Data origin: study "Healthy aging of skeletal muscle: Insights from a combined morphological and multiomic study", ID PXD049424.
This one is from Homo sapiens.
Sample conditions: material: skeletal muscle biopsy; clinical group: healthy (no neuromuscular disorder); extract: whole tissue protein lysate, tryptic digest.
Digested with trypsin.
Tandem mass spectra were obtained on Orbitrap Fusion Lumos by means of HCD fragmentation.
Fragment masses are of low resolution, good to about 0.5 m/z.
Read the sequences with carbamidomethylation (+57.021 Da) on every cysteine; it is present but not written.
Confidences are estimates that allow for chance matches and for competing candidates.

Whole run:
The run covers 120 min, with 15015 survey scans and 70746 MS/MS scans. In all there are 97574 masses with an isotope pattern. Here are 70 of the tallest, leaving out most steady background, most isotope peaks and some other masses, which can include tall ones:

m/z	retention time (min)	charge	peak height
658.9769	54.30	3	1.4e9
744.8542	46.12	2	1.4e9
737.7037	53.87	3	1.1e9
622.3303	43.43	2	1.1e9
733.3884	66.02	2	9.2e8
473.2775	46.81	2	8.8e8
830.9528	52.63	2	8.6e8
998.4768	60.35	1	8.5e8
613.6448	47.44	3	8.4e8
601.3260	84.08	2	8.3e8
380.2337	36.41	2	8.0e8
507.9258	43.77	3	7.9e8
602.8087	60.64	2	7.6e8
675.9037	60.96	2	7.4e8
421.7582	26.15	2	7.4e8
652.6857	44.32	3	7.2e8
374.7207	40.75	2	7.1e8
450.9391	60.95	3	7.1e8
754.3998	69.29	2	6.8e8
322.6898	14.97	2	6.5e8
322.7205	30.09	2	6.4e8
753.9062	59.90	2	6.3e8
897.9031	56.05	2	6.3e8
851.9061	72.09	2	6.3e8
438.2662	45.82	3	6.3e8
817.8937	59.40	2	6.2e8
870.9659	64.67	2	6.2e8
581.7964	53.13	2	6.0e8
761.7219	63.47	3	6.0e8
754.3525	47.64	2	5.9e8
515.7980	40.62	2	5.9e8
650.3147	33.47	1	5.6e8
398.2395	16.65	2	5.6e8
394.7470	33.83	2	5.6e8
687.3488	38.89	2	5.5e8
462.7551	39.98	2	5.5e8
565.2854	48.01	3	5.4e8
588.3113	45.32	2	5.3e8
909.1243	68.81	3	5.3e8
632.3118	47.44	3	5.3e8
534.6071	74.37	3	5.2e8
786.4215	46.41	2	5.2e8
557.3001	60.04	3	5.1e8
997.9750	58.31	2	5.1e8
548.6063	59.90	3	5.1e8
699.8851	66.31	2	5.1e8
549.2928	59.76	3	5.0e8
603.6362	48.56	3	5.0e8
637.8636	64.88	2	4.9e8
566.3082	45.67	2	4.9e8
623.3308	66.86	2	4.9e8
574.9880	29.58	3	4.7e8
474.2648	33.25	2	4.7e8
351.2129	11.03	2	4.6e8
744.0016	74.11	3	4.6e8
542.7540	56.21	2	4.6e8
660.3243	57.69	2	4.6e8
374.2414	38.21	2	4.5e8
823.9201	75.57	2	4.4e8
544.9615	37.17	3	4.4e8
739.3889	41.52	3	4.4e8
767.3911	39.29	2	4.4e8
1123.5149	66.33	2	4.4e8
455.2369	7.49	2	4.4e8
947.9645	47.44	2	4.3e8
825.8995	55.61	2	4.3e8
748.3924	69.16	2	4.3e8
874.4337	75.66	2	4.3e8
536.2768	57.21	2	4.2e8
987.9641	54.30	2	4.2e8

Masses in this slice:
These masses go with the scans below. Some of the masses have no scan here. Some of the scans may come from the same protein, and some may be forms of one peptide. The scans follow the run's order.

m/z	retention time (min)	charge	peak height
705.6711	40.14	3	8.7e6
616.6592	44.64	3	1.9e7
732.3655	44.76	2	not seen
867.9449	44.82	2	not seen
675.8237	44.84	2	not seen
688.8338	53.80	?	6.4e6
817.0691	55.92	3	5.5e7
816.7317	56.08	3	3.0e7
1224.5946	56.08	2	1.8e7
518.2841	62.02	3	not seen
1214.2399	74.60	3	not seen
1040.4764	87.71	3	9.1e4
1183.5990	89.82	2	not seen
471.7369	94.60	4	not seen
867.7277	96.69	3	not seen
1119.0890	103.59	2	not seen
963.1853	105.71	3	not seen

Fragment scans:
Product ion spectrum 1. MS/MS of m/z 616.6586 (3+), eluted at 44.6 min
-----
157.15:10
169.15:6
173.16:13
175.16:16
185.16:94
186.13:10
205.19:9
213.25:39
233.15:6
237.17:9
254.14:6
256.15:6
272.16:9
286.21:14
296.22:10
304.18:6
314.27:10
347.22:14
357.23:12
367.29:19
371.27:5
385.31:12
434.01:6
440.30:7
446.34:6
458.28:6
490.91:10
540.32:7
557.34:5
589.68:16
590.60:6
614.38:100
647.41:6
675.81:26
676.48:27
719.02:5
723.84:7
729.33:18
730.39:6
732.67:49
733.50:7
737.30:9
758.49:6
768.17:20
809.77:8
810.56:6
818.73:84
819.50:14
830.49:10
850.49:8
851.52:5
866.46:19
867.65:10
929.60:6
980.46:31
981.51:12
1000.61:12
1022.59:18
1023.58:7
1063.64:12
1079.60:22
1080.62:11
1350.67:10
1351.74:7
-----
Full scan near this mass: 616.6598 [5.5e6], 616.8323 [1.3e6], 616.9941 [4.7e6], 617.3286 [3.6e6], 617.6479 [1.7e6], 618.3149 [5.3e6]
Peptide call: LVTAIGDVVNHDPAVGDR (confidence 0.99)
Protein: Glycogen phosphorylase, muscle form (PYGM, P11217)
Peak labels:
| m/z | ion |
|---|---|
| 157.15 | y1-H2O+ |
| 175.16 | y1+ |
| 185.16 | a2+ |
| 213.25 | b2+ |
| 272.16 | y2-H2O+ |
| 286.21 | a3+ |
| 296.22 | b3-H2O+ |
| 314.27 | b3+ |
| 347.22 | y3+ |
| 367.29 | b4-H2O+ |
| 385.31 | b4+ |
| 446.34 | y4+ |
| 490.91 | y9++ |
| 540.32 | y10++ |
| 589.68 | y11++ |
| 614.38 | y6+ |
| 647.41 | y12++ |
| 675.81 | y13++ |
| 729.33 | y7+ |
| 730.39 | y7+ isotope |
| 732.67 | y14++ |
| 768.17 | y15++ |
| 818.73 | y16++ |
| 850.49 | b9-H2O+ |
| 851.52 | b9-H2O+ isotope |
| 866.46 | y8+ |
| 867.65 | y8+ isotope |
| 980.46 | y9+ |
| 981.51 | y9+ isotope |
| 1079.60 | y10+ |
| 1080.62 | y10+ isotope |
| 1350.67 | y13+ |
| 1351.74 | y13+ isotope |

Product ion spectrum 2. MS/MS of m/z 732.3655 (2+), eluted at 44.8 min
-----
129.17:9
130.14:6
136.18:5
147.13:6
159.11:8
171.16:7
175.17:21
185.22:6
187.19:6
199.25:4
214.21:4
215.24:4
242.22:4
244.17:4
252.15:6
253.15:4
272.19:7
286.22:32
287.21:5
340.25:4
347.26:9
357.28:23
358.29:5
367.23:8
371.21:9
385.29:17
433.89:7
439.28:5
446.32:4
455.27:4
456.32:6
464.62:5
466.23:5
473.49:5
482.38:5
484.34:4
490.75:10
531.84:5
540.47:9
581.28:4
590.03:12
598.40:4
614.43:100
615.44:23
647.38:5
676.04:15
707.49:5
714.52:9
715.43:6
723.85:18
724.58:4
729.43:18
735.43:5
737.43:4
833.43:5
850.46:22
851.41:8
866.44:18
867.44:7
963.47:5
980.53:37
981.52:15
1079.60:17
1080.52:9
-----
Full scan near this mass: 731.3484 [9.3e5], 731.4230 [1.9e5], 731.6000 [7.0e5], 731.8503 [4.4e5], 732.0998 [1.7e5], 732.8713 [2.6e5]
Relative to scan 1, this peptide measures about 384.24 Da lighter. Recurring here: scan 1's y8+, y9+, y9++, y10+, y10++, y11++, y12++ and y13++.
Peptide call: IGDVVNHDPAVGDR (confidence 0.99)
Protein: Glycogen phosphorylase, muscle form (PYGM, P11217)
Peak labels:
| m/z | ion |
|---|---|
| 171.16 | b2+ |
| 175.17 | y1+ |
| 272.19 | y2-H2O+ |
| 286.22 | b3+ |
| 347.26 | y3+ |
| 357.28 | a4+ |
| 367.23 | b4-H2O+ |
| 385.29 | b4+ |
| 433.89 | y8++ |
| 446.32 | y4+ |
| 456.32 | a5+ |
| 484.34 | b5+ |
| 490.75 | y9++ |
| 540.47 | y10++ |
| 581.28 | b6-NH3+ |
| 590.03 | y11++ |
| 598.40 | b6+ |
| 614.43 | y6+ |
| 615.44 | y6+ isotope |
| 647.38 | y12++ |
| 676.04 | y13++ |
| 707.49 | a7+ |
| 729.43 | y7+ |
| 735.43 | b7+ |
| 833.43 | b8-NH3+ |
| 850.46 | b8+ |
| 851.41 | b8+ isotope |
| 866.44 | y8+ |
| 867.44 | y8+ isotope |
| 963.47 | y9-NH3+ |
| 980.53 | y9+ |
| 981.52 | y9+ isotope |
| 1079.60 | y10+ |
| 1080.52 | y10+ isotope |

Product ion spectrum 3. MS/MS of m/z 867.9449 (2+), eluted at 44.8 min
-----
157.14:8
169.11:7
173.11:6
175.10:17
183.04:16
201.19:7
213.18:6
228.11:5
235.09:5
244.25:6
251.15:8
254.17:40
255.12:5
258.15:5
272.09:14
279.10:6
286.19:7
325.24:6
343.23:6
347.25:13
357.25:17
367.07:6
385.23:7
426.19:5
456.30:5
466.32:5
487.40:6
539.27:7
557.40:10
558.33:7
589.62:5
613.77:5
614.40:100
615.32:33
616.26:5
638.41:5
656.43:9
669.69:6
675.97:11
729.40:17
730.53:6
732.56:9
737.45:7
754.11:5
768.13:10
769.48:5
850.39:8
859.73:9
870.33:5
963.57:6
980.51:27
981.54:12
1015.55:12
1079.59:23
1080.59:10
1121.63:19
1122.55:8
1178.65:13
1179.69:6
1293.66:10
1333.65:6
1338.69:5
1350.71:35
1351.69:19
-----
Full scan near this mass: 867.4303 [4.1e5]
Against scan 1, the neutral mass is about 113.08 Da lighter. Shared peaks include that scan's y6+, y7+, y9+, y10+, y13+, y13++, y14++ and y15++. Moved by the same mass: that scan's b3+ to 201.19 (b2+ here), b4+ to 272.09 (b3+ here).
Peptide call: VTAIGDVVNHDPAVGDR (confidence 0.99)
Protein: Glycogen phosphorylase, muscle form (PYGM, P11217)
Peak labels:
| m/z | ion |
|---|---|
| 157.14 | y1-H2O+ |
| 173.11 | a2+ |
| 175.10 | y1+ |
| 183.04 | b2-H2O+ |
| 201.19 | b2+ |
| 244.25 | a3+ |
| 254.17 | b3-H2O+ |
| 272.09 | b3+ |
| 347.25 | y3+ |
| 357.25 | a4+ |
| 385.23 | b4+ |
| 539.27 | b6-H2O+ |
| 557.40 | b6+ |
| 614.40 | y6+ |
| 615.32 | y6+ isotope |
| 638.41 | b7-H2O+ |
| 656.43 | b7+ |
| 675.97 | y13++ |
| 729.40 | y7+ |
| 730.53 | y7+ isotope |
| 732.56 | y14++ |
| 737.45 | b8-H2O+ |
| 768.13 | y15++ |
| 963.57 | y9-NH3+ |
| 980.51 | y9+ |
| 981.54 | y9+ isotope |
| 1079.59 | y10+ |
| 1080.59 | y10+ isotope |
| 1121.63 | b11+ |
| 1122.55 | b11+ isotope |
| 1178.65 | y11+ |
| 1179.69 | y11+ isotope |
| 1293.66 | y12+ |
| 1333.65 | y13-NH3+ |
| 1350.71 | y13+ |
| 1351.69 | y13+ isotope |

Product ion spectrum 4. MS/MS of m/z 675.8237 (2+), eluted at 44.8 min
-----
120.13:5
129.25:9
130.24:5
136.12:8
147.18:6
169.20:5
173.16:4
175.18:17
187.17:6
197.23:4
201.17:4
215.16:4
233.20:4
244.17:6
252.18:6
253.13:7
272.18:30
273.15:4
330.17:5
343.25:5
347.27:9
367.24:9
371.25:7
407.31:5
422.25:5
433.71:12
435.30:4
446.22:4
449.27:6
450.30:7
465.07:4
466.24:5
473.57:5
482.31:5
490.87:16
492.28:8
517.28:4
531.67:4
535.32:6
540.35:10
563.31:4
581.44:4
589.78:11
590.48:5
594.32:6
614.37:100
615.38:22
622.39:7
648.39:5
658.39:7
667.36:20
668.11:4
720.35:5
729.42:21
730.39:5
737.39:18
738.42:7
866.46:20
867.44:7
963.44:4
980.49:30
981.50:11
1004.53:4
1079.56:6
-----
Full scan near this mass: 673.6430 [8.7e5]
Compared with scan 2, this peptide measures about 113.08 Da lighter. Recurring here: scan 2's y7+, y8+, y8++, y9+, y9++, y10+, y10++ and y11++. Moved by the same mass: scan 2's b3+ to 173.16 (b2+ here), b4+ to 272.18 (b3+ here), b5+ to 371.25 (b4+ here), b7+ to 622.39 (b6+ here), b8+ to 737.39 (b7+ here).
Peptide call: GDVVNHDPAVGDR (confidence 0.99)
Protein: Glycogen phosphorylase, muscle form (PYGM, P11217)
Peak labels:
| m/z | ion |
|---|---|
| 173.16 | b2+ |
| 175.18 | y1+ |
| 244.17 | a3+ |
| 272.18 | b3+ |
| 330.17 | y3-NH3+ |
| 343.25 | a4+ |
| 347.27 | y3+ |
| 371.25 | b4+ |
| 433.71 | y8++ |
| 446.22 | y4+ |
| 490.87 | y9++ |
| 517.28 | y5+ |
| 540.35 | y10++ |
| 589.78 | y11++ |
| 594.32 | a6+ |
| 614.37 | y6+ |
| 615.38 | y6+ isotope |
| 622.39 | b6+ |
| 720.35 | b7-NH3+ |
| 729.42 | y7+ |
| 730.39 | y7+ isotope |
| 737.39 | b7+ |
| 738.42 | b7+ isotope |
| 866.46 | y8+ |
| 867.44 | y8+ isotope |
| 963.44 | y9-NH3+ |
| 980.49 | y9+ |
| 981.50 | y9+ isotope |
| 1004.53 | b10+ |
| 1079.56 | y10+ |

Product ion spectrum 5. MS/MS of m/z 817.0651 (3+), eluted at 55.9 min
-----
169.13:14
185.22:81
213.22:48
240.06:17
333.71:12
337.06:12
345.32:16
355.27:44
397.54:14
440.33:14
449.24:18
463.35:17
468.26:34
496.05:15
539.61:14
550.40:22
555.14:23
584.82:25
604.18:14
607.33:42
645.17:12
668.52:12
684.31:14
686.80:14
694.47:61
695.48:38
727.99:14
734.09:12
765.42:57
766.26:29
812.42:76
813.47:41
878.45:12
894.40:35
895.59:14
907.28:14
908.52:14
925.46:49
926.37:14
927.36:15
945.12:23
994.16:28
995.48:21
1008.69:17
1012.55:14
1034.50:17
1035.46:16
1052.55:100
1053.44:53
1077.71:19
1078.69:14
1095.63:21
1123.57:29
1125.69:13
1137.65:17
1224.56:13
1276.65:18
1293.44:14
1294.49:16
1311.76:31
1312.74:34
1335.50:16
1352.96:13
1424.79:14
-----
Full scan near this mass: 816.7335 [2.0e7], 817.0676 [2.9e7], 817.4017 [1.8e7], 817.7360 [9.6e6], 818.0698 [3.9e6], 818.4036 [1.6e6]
Peptide call: VIPAADLSEQISTAGTEASGTGNMK as its M+1 isotope (confidence 0.65); else VIPAADLSEQ(+0.98)ISTAGTEASGTGNMK (confidence 0.15)
Protein: Glycogen phosphorylase, muscle form (PYGM, P11217)
Peak labels (top candidate):
| m/z | ion |
|---|---|
| 185.22 | a2+ |
| 213.22 | b2+ |
| 449.24 | y4+ |
| 550.40 | y5+ |
| 607.33 | y6+ |
| 694.47 | y7+ |
| 765.42 | y8+ |
| 766.26 | y8+ isotope |
| 894.40 | y9+ |
| 895.59 | y9+ isotope |
| 995.48 | y10+ |
| 1034.50 | y21++ or y11-H2O+ |
| 1052.55 | y11+ |
| 1053.44 | y11+ isotope |
| 1123.57 | y12+ |
| 1137.65 | b11+ |
| 1224.56 | y13+ or b12+ |
| 1311.76 | y14+ |
| 1424.79 | y15+ |

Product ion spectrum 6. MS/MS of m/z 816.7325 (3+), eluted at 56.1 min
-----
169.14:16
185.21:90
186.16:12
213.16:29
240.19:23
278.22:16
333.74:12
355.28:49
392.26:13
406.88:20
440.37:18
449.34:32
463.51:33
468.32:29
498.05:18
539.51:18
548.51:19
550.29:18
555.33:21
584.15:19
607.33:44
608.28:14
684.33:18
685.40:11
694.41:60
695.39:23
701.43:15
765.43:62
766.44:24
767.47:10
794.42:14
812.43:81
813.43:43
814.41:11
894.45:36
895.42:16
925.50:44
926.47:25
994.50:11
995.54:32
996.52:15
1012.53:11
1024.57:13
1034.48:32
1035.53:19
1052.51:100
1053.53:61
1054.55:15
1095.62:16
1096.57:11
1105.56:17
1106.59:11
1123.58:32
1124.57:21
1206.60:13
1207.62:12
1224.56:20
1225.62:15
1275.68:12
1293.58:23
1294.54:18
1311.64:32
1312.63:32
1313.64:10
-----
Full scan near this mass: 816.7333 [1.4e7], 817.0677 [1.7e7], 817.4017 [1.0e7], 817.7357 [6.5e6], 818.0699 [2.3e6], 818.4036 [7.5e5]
Peptide call: VIPAADLSEQISTAGTEASGTGNMK (confidence 0.99)
Protein: Glycogen phosphorylase, muscle form (PYGM, P11217)
Peak labels:
| m/z | ion |
|---|---|
| 185.21 | a2+ |
| 213.16 | b2+ |
| 278.22 | y2+ |
| 392.26 | y3+ |
| 449.34 | y4+ |
| 550.29 | y5+ |
| 607.33 | y6+ |
| 608.28 | y6+ isotope |
| 694.41 | y7+ |
| 695.39 | y7+ isotope |
| 765.43 | y8+ |
| 766.44 | y8+ isotope |
| 894.45 | y9+ |
| 895.42 | y9+ isotope |
| 995.54 | y10+ |
| 996.52 | y10+ isotope |
| 1024.57 | b10+ |
| 1034.48 | y21++ |
| 1052.51 | y11+ |
| 1053.53 | y11+ isotope |
| 1105.56 | y12-H2O+ |
| 1106.59 | y12-H2O+ isotope |
| 1123.58 | y12+ |
| 1124.57 | y12+ isotope |
| 1224.56 | y13+ or b12+ |
| 1311.64 | y14+ |
| 1312.63 | y14+ isotope |

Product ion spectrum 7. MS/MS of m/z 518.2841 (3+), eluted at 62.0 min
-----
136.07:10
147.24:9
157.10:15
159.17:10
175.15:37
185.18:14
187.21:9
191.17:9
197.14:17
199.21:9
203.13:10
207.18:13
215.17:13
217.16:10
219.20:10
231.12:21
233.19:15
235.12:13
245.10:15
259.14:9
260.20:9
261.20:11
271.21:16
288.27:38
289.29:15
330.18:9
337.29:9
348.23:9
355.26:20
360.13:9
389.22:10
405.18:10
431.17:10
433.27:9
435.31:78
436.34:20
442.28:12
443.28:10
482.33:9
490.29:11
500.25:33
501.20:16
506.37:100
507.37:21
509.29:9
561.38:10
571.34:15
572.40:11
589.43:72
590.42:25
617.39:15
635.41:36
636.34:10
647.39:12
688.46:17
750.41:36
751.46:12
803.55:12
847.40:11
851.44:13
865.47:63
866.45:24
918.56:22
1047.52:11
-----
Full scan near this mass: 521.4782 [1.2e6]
Peptide call: KLLSFVDDEAFIR (confidence 0.99)
Protein: Glycogen phosphorylase, muscle form (PYGM, P11217)
Peak labels:
| m/z | ion |
|---|---|
| 175.15 | y1+ |
| 271.21 | y2-NH3+ |
| 288.27 | y2+ |
| 337.29 | b3-H2O+ |
| 355.26 | b3+ |
| 433.27 | y7++ |
| 435.31 | y3+ |
| 436.34 | y3+ isotope |
| 442.28 | b4+ |
| 506.37 | y4+ |
| 507.37 | y4+ isotope |
| 589.43 | b5+ |
| 590.42 | b5+ isotope |
| 617.39 | y5-H2O+ |
| 635.41 | y5+ |
| 636.34 | y5+ isotope |
| 688.46 | b6+ |
| 750.41 | y6+ |
| 751.46 | y6+ isotope |
| 803.55 | b7+ |
| 865.47 | y7+ |
| 866.45 | y7+ isotope |
| 918.56 | b8+ |
| 1047.52 | b9+ |

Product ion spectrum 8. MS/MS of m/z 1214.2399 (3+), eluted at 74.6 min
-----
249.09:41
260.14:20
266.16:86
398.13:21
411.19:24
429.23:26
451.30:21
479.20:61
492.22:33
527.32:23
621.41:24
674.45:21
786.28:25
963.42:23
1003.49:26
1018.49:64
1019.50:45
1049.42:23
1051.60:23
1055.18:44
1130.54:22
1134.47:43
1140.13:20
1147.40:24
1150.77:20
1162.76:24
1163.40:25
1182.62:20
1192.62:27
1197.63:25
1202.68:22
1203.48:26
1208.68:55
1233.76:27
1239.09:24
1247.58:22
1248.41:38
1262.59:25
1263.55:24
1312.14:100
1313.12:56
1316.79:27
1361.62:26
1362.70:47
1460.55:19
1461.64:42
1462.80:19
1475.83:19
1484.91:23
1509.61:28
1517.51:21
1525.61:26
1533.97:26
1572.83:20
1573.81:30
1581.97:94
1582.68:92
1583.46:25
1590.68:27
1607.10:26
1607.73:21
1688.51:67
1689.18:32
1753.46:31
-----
Peptide call: HQYYNQEWTLWDRFEVQGLQPNGEEMTLK as its M+1 isotope (confidence 0.45); else HQYYNQEWTLWDRFEVQGLQ(+0.98)PNGEEMTLK (confidence 0.15); else HQYYNQEWTLWDRFEVQGLQPN(+0.98)GEEMTLK (confidence 0.10)
Protein: Ubiquitin-like modifier-activating enzyme 1 (UBA1, P22314), if the peptide is right
Peak labels (top candidate):
| m/z | ion |
|---|---|
| 249.09 | b2-NH3+ |
| 260.14 | y2+ |
| 266.16 | b2+ |
| 411.19 | b3-H2O+ |
| 429.23 | b3+ |
| 492.22 | y4+ |
| 621.41 | y5+ |
| 963.42 | b7+ |
| 1018.49 | y9+ |
| 1019.50 | y9+ isotope |
| 1049.42 | b15++ |
| 1162.76 | b17++ |
| 1247.58 | b19++ |
| 1316.79 | y12+ |

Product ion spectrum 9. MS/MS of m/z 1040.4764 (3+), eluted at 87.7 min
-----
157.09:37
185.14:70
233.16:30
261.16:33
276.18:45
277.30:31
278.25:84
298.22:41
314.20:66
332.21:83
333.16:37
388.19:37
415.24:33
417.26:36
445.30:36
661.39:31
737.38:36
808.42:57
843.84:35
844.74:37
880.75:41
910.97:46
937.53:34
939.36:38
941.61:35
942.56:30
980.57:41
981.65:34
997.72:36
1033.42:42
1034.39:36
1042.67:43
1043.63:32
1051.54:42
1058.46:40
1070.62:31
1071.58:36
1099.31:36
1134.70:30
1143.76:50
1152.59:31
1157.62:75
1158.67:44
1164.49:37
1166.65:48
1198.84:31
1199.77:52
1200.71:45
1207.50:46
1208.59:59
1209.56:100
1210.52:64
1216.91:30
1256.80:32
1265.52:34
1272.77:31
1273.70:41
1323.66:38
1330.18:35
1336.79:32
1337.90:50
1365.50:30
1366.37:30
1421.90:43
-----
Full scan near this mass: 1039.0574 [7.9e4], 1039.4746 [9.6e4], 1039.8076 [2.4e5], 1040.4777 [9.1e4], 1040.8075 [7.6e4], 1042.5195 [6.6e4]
Peptide call: YPSSNPESPVVIFYSEIGSEEFSN(+0.98)FHR (confidence 0.70); else YPSSNPESPVVIFYSEIGSEEFSNFHR(+0.98) (confidence 0.10)
Protein: UDP-glucose:glycoprotein glucosyltransferase 1 (UGGT1, Q9NYU2)
Peak labels (top candidate):
| m/z | ion |
|---|---|
| 233.16 | a2+ |
| 261.16 | b2+ |
| 661.39 | y5+ |
| 808.42 | y6+ |
| 937.53 | y7+ |
| 1058.46 | b10+ |
| 1157.62 | b11+ |
| 1158.67 | b11+ isotope |
| 1273.70 | b23++ |
| 1323.66 | y11+ |

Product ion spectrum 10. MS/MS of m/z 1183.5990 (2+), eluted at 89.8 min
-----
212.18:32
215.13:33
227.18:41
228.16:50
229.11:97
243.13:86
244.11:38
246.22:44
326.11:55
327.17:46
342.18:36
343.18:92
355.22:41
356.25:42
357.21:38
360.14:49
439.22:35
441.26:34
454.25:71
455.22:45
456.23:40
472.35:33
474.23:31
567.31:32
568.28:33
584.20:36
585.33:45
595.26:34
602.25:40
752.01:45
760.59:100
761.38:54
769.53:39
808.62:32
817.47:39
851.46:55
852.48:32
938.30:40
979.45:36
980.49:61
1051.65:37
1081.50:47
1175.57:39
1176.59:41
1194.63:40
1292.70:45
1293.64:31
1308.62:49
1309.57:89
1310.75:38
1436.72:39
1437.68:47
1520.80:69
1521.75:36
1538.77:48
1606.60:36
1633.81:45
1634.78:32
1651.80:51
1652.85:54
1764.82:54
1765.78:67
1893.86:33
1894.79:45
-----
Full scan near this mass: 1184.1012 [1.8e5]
Peptide call: EENVEIHQ(+0.98)TLDQTLLELNNL (confidence 0.85)
Protein: Isoform 2 of Tropomyosin beta chain (TPM2, P07951-2) (or a close relative)
Peak labels:
| m/z | ion |
|---|---|
| 228.16 | y2-H2O+ |
| 246.22 | y2+ |
| 342.18 | y3-H2O+ |
| 355.22 | b3-H2O+ |
| 360.14 | y3+ |
| 454.25 | b4-H2O+ |
| 472.35 | b4+ |
| 602.25 | y5+ |
| 851.46 | b7+ |
| 852.48 | b7+ isotope |
| 980.49 | b8+ |
| 1081.50 | b9+ |
| 1194.63 | b10+ |
| 1309.57 | b11+ |
| 1310.75 | b11+ isotope |
| 1437.68 | b12+ |
| 1538.77 | b13+ |
| 1651.80 | b14+ |
| 1652.85 | y14+ |
| 1764.82 | b15+ |
| 1765.78 | y15+ |
| 1893.86 | b16+ |
| 1894.79 | y16+ |

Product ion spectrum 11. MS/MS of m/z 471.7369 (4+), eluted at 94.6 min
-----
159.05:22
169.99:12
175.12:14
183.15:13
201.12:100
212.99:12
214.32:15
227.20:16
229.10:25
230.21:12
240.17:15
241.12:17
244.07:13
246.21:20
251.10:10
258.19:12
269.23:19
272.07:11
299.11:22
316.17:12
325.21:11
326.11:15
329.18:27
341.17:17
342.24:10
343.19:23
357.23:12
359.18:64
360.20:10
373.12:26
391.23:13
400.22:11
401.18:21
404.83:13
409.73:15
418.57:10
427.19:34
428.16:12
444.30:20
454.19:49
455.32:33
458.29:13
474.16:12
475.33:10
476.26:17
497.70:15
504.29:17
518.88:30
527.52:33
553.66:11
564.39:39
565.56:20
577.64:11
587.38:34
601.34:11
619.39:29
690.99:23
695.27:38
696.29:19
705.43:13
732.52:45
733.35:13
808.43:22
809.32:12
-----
Peptide call: DLFKDIVNMLMHHDR (confidence 0.99)
Protein: Glycogen phosphorylase, muscle form (PYGM, P11217)
Peak labels:
| m/z | ion |
|---|---|
| 175.12 | y1+ |
| 201.12 | a2+ |
| 229.10 | b2+ |
| 427.19 | y3+ |
| 428.16 | y3+ isotope |
| 504.29 | b4+ |
| 527.52 | y8++ |
| 564.39 | y4+ |
| 601.34 | b5-H2O+ |
| 619.39 | b5+ |
| 690.99 | y11++ |
| 695.27 | y5+ |
| 696.29 | y5+ isotope |
| 732.52 | b6+ |
| 733.35 | b6+ isotope |
| 808.43 | y6+ |
| 809.32 | y6+ isotope |

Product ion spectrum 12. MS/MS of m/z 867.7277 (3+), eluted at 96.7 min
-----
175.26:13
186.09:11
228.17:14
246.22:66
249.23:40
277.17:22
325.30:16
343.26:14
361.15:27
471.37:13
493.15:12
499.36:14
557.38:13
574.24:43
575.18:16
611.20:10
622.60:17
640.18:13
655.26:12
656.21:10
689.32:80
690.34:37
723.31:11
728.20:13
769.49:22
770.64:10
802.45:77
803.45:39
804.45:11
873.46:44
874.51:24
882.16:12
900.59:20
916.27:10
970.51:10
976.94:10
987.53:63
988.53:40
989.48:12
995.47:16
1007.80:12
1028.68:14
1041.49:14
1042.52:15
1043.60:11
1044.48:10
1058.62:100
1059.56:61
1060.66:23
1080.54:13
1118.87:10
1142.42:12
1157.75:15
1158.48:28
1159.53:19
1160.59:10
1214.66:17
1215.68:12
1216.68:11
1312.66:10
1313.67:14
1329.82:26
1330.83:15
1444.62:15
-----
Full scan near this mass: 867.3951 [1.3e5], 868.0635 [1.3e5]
Peptide call: IYDDDFFQN(+0.98)LDGVANALDNVDAR (confidence 0.65); else IYDDDFFQ(+0.98)NLDGVANALDNVDAR (confidence 0.20); else IYDDDFFQNLDGVAN(+0.98)ALDNVDAR (confidence 0.05)
Protein: Ubiquitin-like modifier-activating enzyme 1 (UBA1, P22314)
Peak labels (top candidate):
| m/z | ion |
|---|---|
| 175.26 | y1+ |
| 228.17 | y2-H2O+ |
| 246.22 | y2+ |
| 249.23 | a2+ |
| 277.17 | b2+ |
| 343.26 | y3-H2O+ |
| 361.15 | y3+ |
| 574.24 | y5+ |
| 575.18 | y5+ isotope |
| 689.32 | y6+ |
| 690.34 | y6+ isotope |
| 769.49 | b6+ |
| 770.64 | b6+ isotope |
| 802.45 | y7+ |
| 803.45 | y7+ isotope |
| 873.46 | y8+ |
| 874.51 | y8+ isotope |
| 900.59 | b16++ |
| 970.51 | y9-NH3+ |
| 987.53 | y9+ |
| 988.53 | y9+ isotope |
| 1041.49 | y10-NH3+ |
| 1058.62 | y10+ |
| 1059.56 | y10+ isotope |
| 1142.42 | b9-NH3+ |
| 1157.75 | y11+ |
| 1214.66 | y12+ |
| 1215.68 | y12+ isotope |
| 1312.66 | y13-NH3+ |
| 1329.82 | y13+ |
| 1330.83 | y13+ isotope |
| 1444.62 | b12+ |

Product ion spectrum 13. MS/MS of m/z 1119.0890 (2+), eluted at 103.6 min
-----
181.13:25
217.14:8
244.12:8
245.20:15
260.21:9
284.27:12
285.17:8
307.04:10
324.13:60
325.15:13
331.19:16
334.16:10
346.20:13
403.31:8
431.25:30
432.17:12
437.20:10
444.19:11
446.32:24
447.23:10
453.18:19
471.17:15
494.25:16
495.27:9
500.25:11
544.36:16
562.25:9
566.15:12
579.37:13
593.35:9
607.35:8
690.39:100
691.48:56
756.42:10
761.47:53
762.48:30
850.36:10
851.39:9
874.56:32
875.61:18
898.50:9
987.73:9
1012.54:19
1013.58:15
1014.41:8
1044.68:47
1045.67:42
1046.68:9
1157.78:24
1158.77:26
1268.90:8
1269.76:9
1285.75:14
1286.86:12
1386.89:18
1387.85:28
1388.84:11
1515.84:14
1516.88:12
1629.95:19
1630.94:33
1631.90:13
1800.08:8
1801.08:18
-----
Peptide call: YCIGLN(+0.98)ETQLGIIAPFWLK (confidence 0.45); else YCIGLNETQ(+0.98)LGIIAPFWLK (confidence 0.40)
Protein: Enoyl-CoA delta isomerase 1, mitochondrial (ECI1, P42126)
Peak labels (top candidate):
| m/z | ion |
|---|---|
| 260.21 | y2+ |
| 324.13 | b2+ |
| 437.20 | b3+ |
| 446.32 | y3+ |
| 447.23 | y3+ isotope |
| 494.25 | b4+ |
| 579.37 | a5+ or y10++ |
| 593.35 | y4+ |
| 607.35 | b5+ |
| 690.39 | y5+ |
| 691.48 | y5+ isotope |
| 761.47 | y6+ |
| 762.48 | y6+ isotope |
| 851.39 | b7+ |
| 874.56 | y7+ |
| 875.61 | y7+ isotope |
| 987.73 | y8+ |
| 1044.68 | y9+ |
| 1157.78 | y10+ |
| 1285.75 | y11+ |
| 1286.86 | y11+ isotope |
| 1386.89 | y12+ |
| 1515.84 | y13+ |
| 1516.88 | y13+ isotope |
| 1630.94 | y14+ |
| 1631.90 | y14+ isotope |
| 1801.08 | y16+ |

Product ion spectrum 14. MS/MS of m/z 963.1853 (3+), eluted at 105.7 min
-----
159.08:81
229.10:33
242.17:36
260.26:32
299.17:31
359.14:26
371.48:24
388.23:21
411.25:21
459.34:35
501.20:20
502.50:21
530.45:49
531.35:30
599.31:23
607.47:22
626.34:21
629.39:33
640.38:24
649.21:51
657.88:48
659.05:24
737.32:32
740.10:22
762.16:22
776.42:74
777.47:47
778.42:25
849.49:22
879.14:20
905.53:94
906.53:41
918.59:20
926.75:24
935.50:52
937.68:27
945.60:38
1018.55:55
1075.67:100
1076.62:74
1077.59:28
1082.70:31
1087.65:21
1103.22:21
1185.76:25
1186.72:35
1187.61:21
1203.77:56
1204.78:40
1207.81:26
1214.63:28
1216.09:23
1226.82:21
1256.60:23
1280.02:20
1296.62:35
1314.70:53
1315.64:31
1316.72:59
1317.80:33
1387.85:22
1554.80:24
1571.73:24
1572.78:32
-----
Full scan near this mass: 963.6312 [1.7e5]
Peptide call: EVLVSHLASYNTWALQGIEFVAAQLK (confidence 0.98)
Protein: ATP synthase mitochondrial F1 complex assembly factor 2 (ATPAF2, Q8N5M1)
Peak labels:
| m/z | ion |
|---|---|
| 159.08 | imm(W) |
| 229.10 | b2+ |
| 242.17 | y2-H2O+ |
| 260.26 | y2+ |
| 388.23 | y3+ |
| 459.34 | y4+ |
| 530.45 | y5+ |
| 607.47 | b11++ |
| 629.39 | y6+ |
| 657.88 | b12++ |
| 776.42 | y7+ |
| 777.47 | y7+ isotope |
| 849.49 | b8+ |
| 905.53 | y8+ |
| 906.53 | y8+ isotope |
| 918.59 | b9-H2O+ |
| 926.75 | b17-H2O++ |
| 935.50 | b17++ |
| 1018.55 | y9+ |
| 1075.67 | y10+ |
| 1076.62 | y10+ isotope |
| 1103.22 | y20-H2O++ |
| 1186.72 | y11-NH3+ |
| 1187.61 | y11-NH3+ isotope |
| 1203.77 | y11+ |
| 1204.78 | y11+ isotope |
| 1314.70 | b12+ or b24++ |
| 1316.72 | y12+ |
| 1317.80 | y12+ isotope |
| 1387.85 | y13+ |
| 1554.80 | b14-NH3+ |
| 1571.73 | b14+ |

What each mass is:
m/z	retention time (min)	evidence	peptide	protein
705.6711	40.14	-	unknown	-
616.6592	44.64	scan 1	LVTAIGDVVNHDPAVGDR	PYGM
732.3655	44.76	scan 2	IGDVVNHDPAVGDR	PYGM
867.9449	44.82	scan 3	VTAIGDVVNHDPAVGDR	PYGM
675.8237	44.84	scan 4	GDVVNHDPAVGDR	PYGM
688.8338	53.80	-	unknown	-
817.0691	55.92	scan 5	VIPAADLSEQISTAGTEASGTGNMK as its M+1 isotope (uncertain)	PYGM
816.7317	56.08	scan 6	VIPAADLSEQISTAGTEASGTGNMK	PYGM
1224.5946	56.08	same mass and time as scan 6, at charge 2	VIPAADLSEQISTAGTEASGTGNMK	PYGM
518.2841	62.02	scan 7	KLLSFVDDEAFIR	PYGM
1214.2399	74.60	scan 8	HQYYNQEWTLWDRFEVQGLQPNGEEMTLK as its M+1 isotope (only a guess)	UBA1, if the peptide is right
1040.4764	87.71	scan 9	YPSSNPESPVVIFYSEIGSEEFSN(+0.98)FHR (site uncertain)	UGGT1
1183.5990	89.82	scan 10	EENVEIHQ(+0.98)TLDQTLLELNNL	TPM2 (or a close relative)
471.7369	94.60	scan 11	DLFKDIVNMLMHHDR	PYGM
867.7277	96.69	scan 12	IYDDDFFQN(+0.98)LDGVANALDNVDAR (site uncertain)	UBA1
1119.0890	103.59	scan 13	YCIGLN(+0.98)ETQLGIIAPFWLK (site uncertain)	ECI1
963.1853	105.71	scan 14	EVLVSHLASYNTWALQGIEFVAAQLK	ATPAF2

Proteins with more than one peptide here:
- Scans 1, 2, 3, 4, 5, 6, 7 and 11: 7 peptides of Glycogen phosphorylase, muscle form (PYGM, P11217). These scans cover residues 521-533, 623-640, 657-681 and 757-771 of its 842 residues.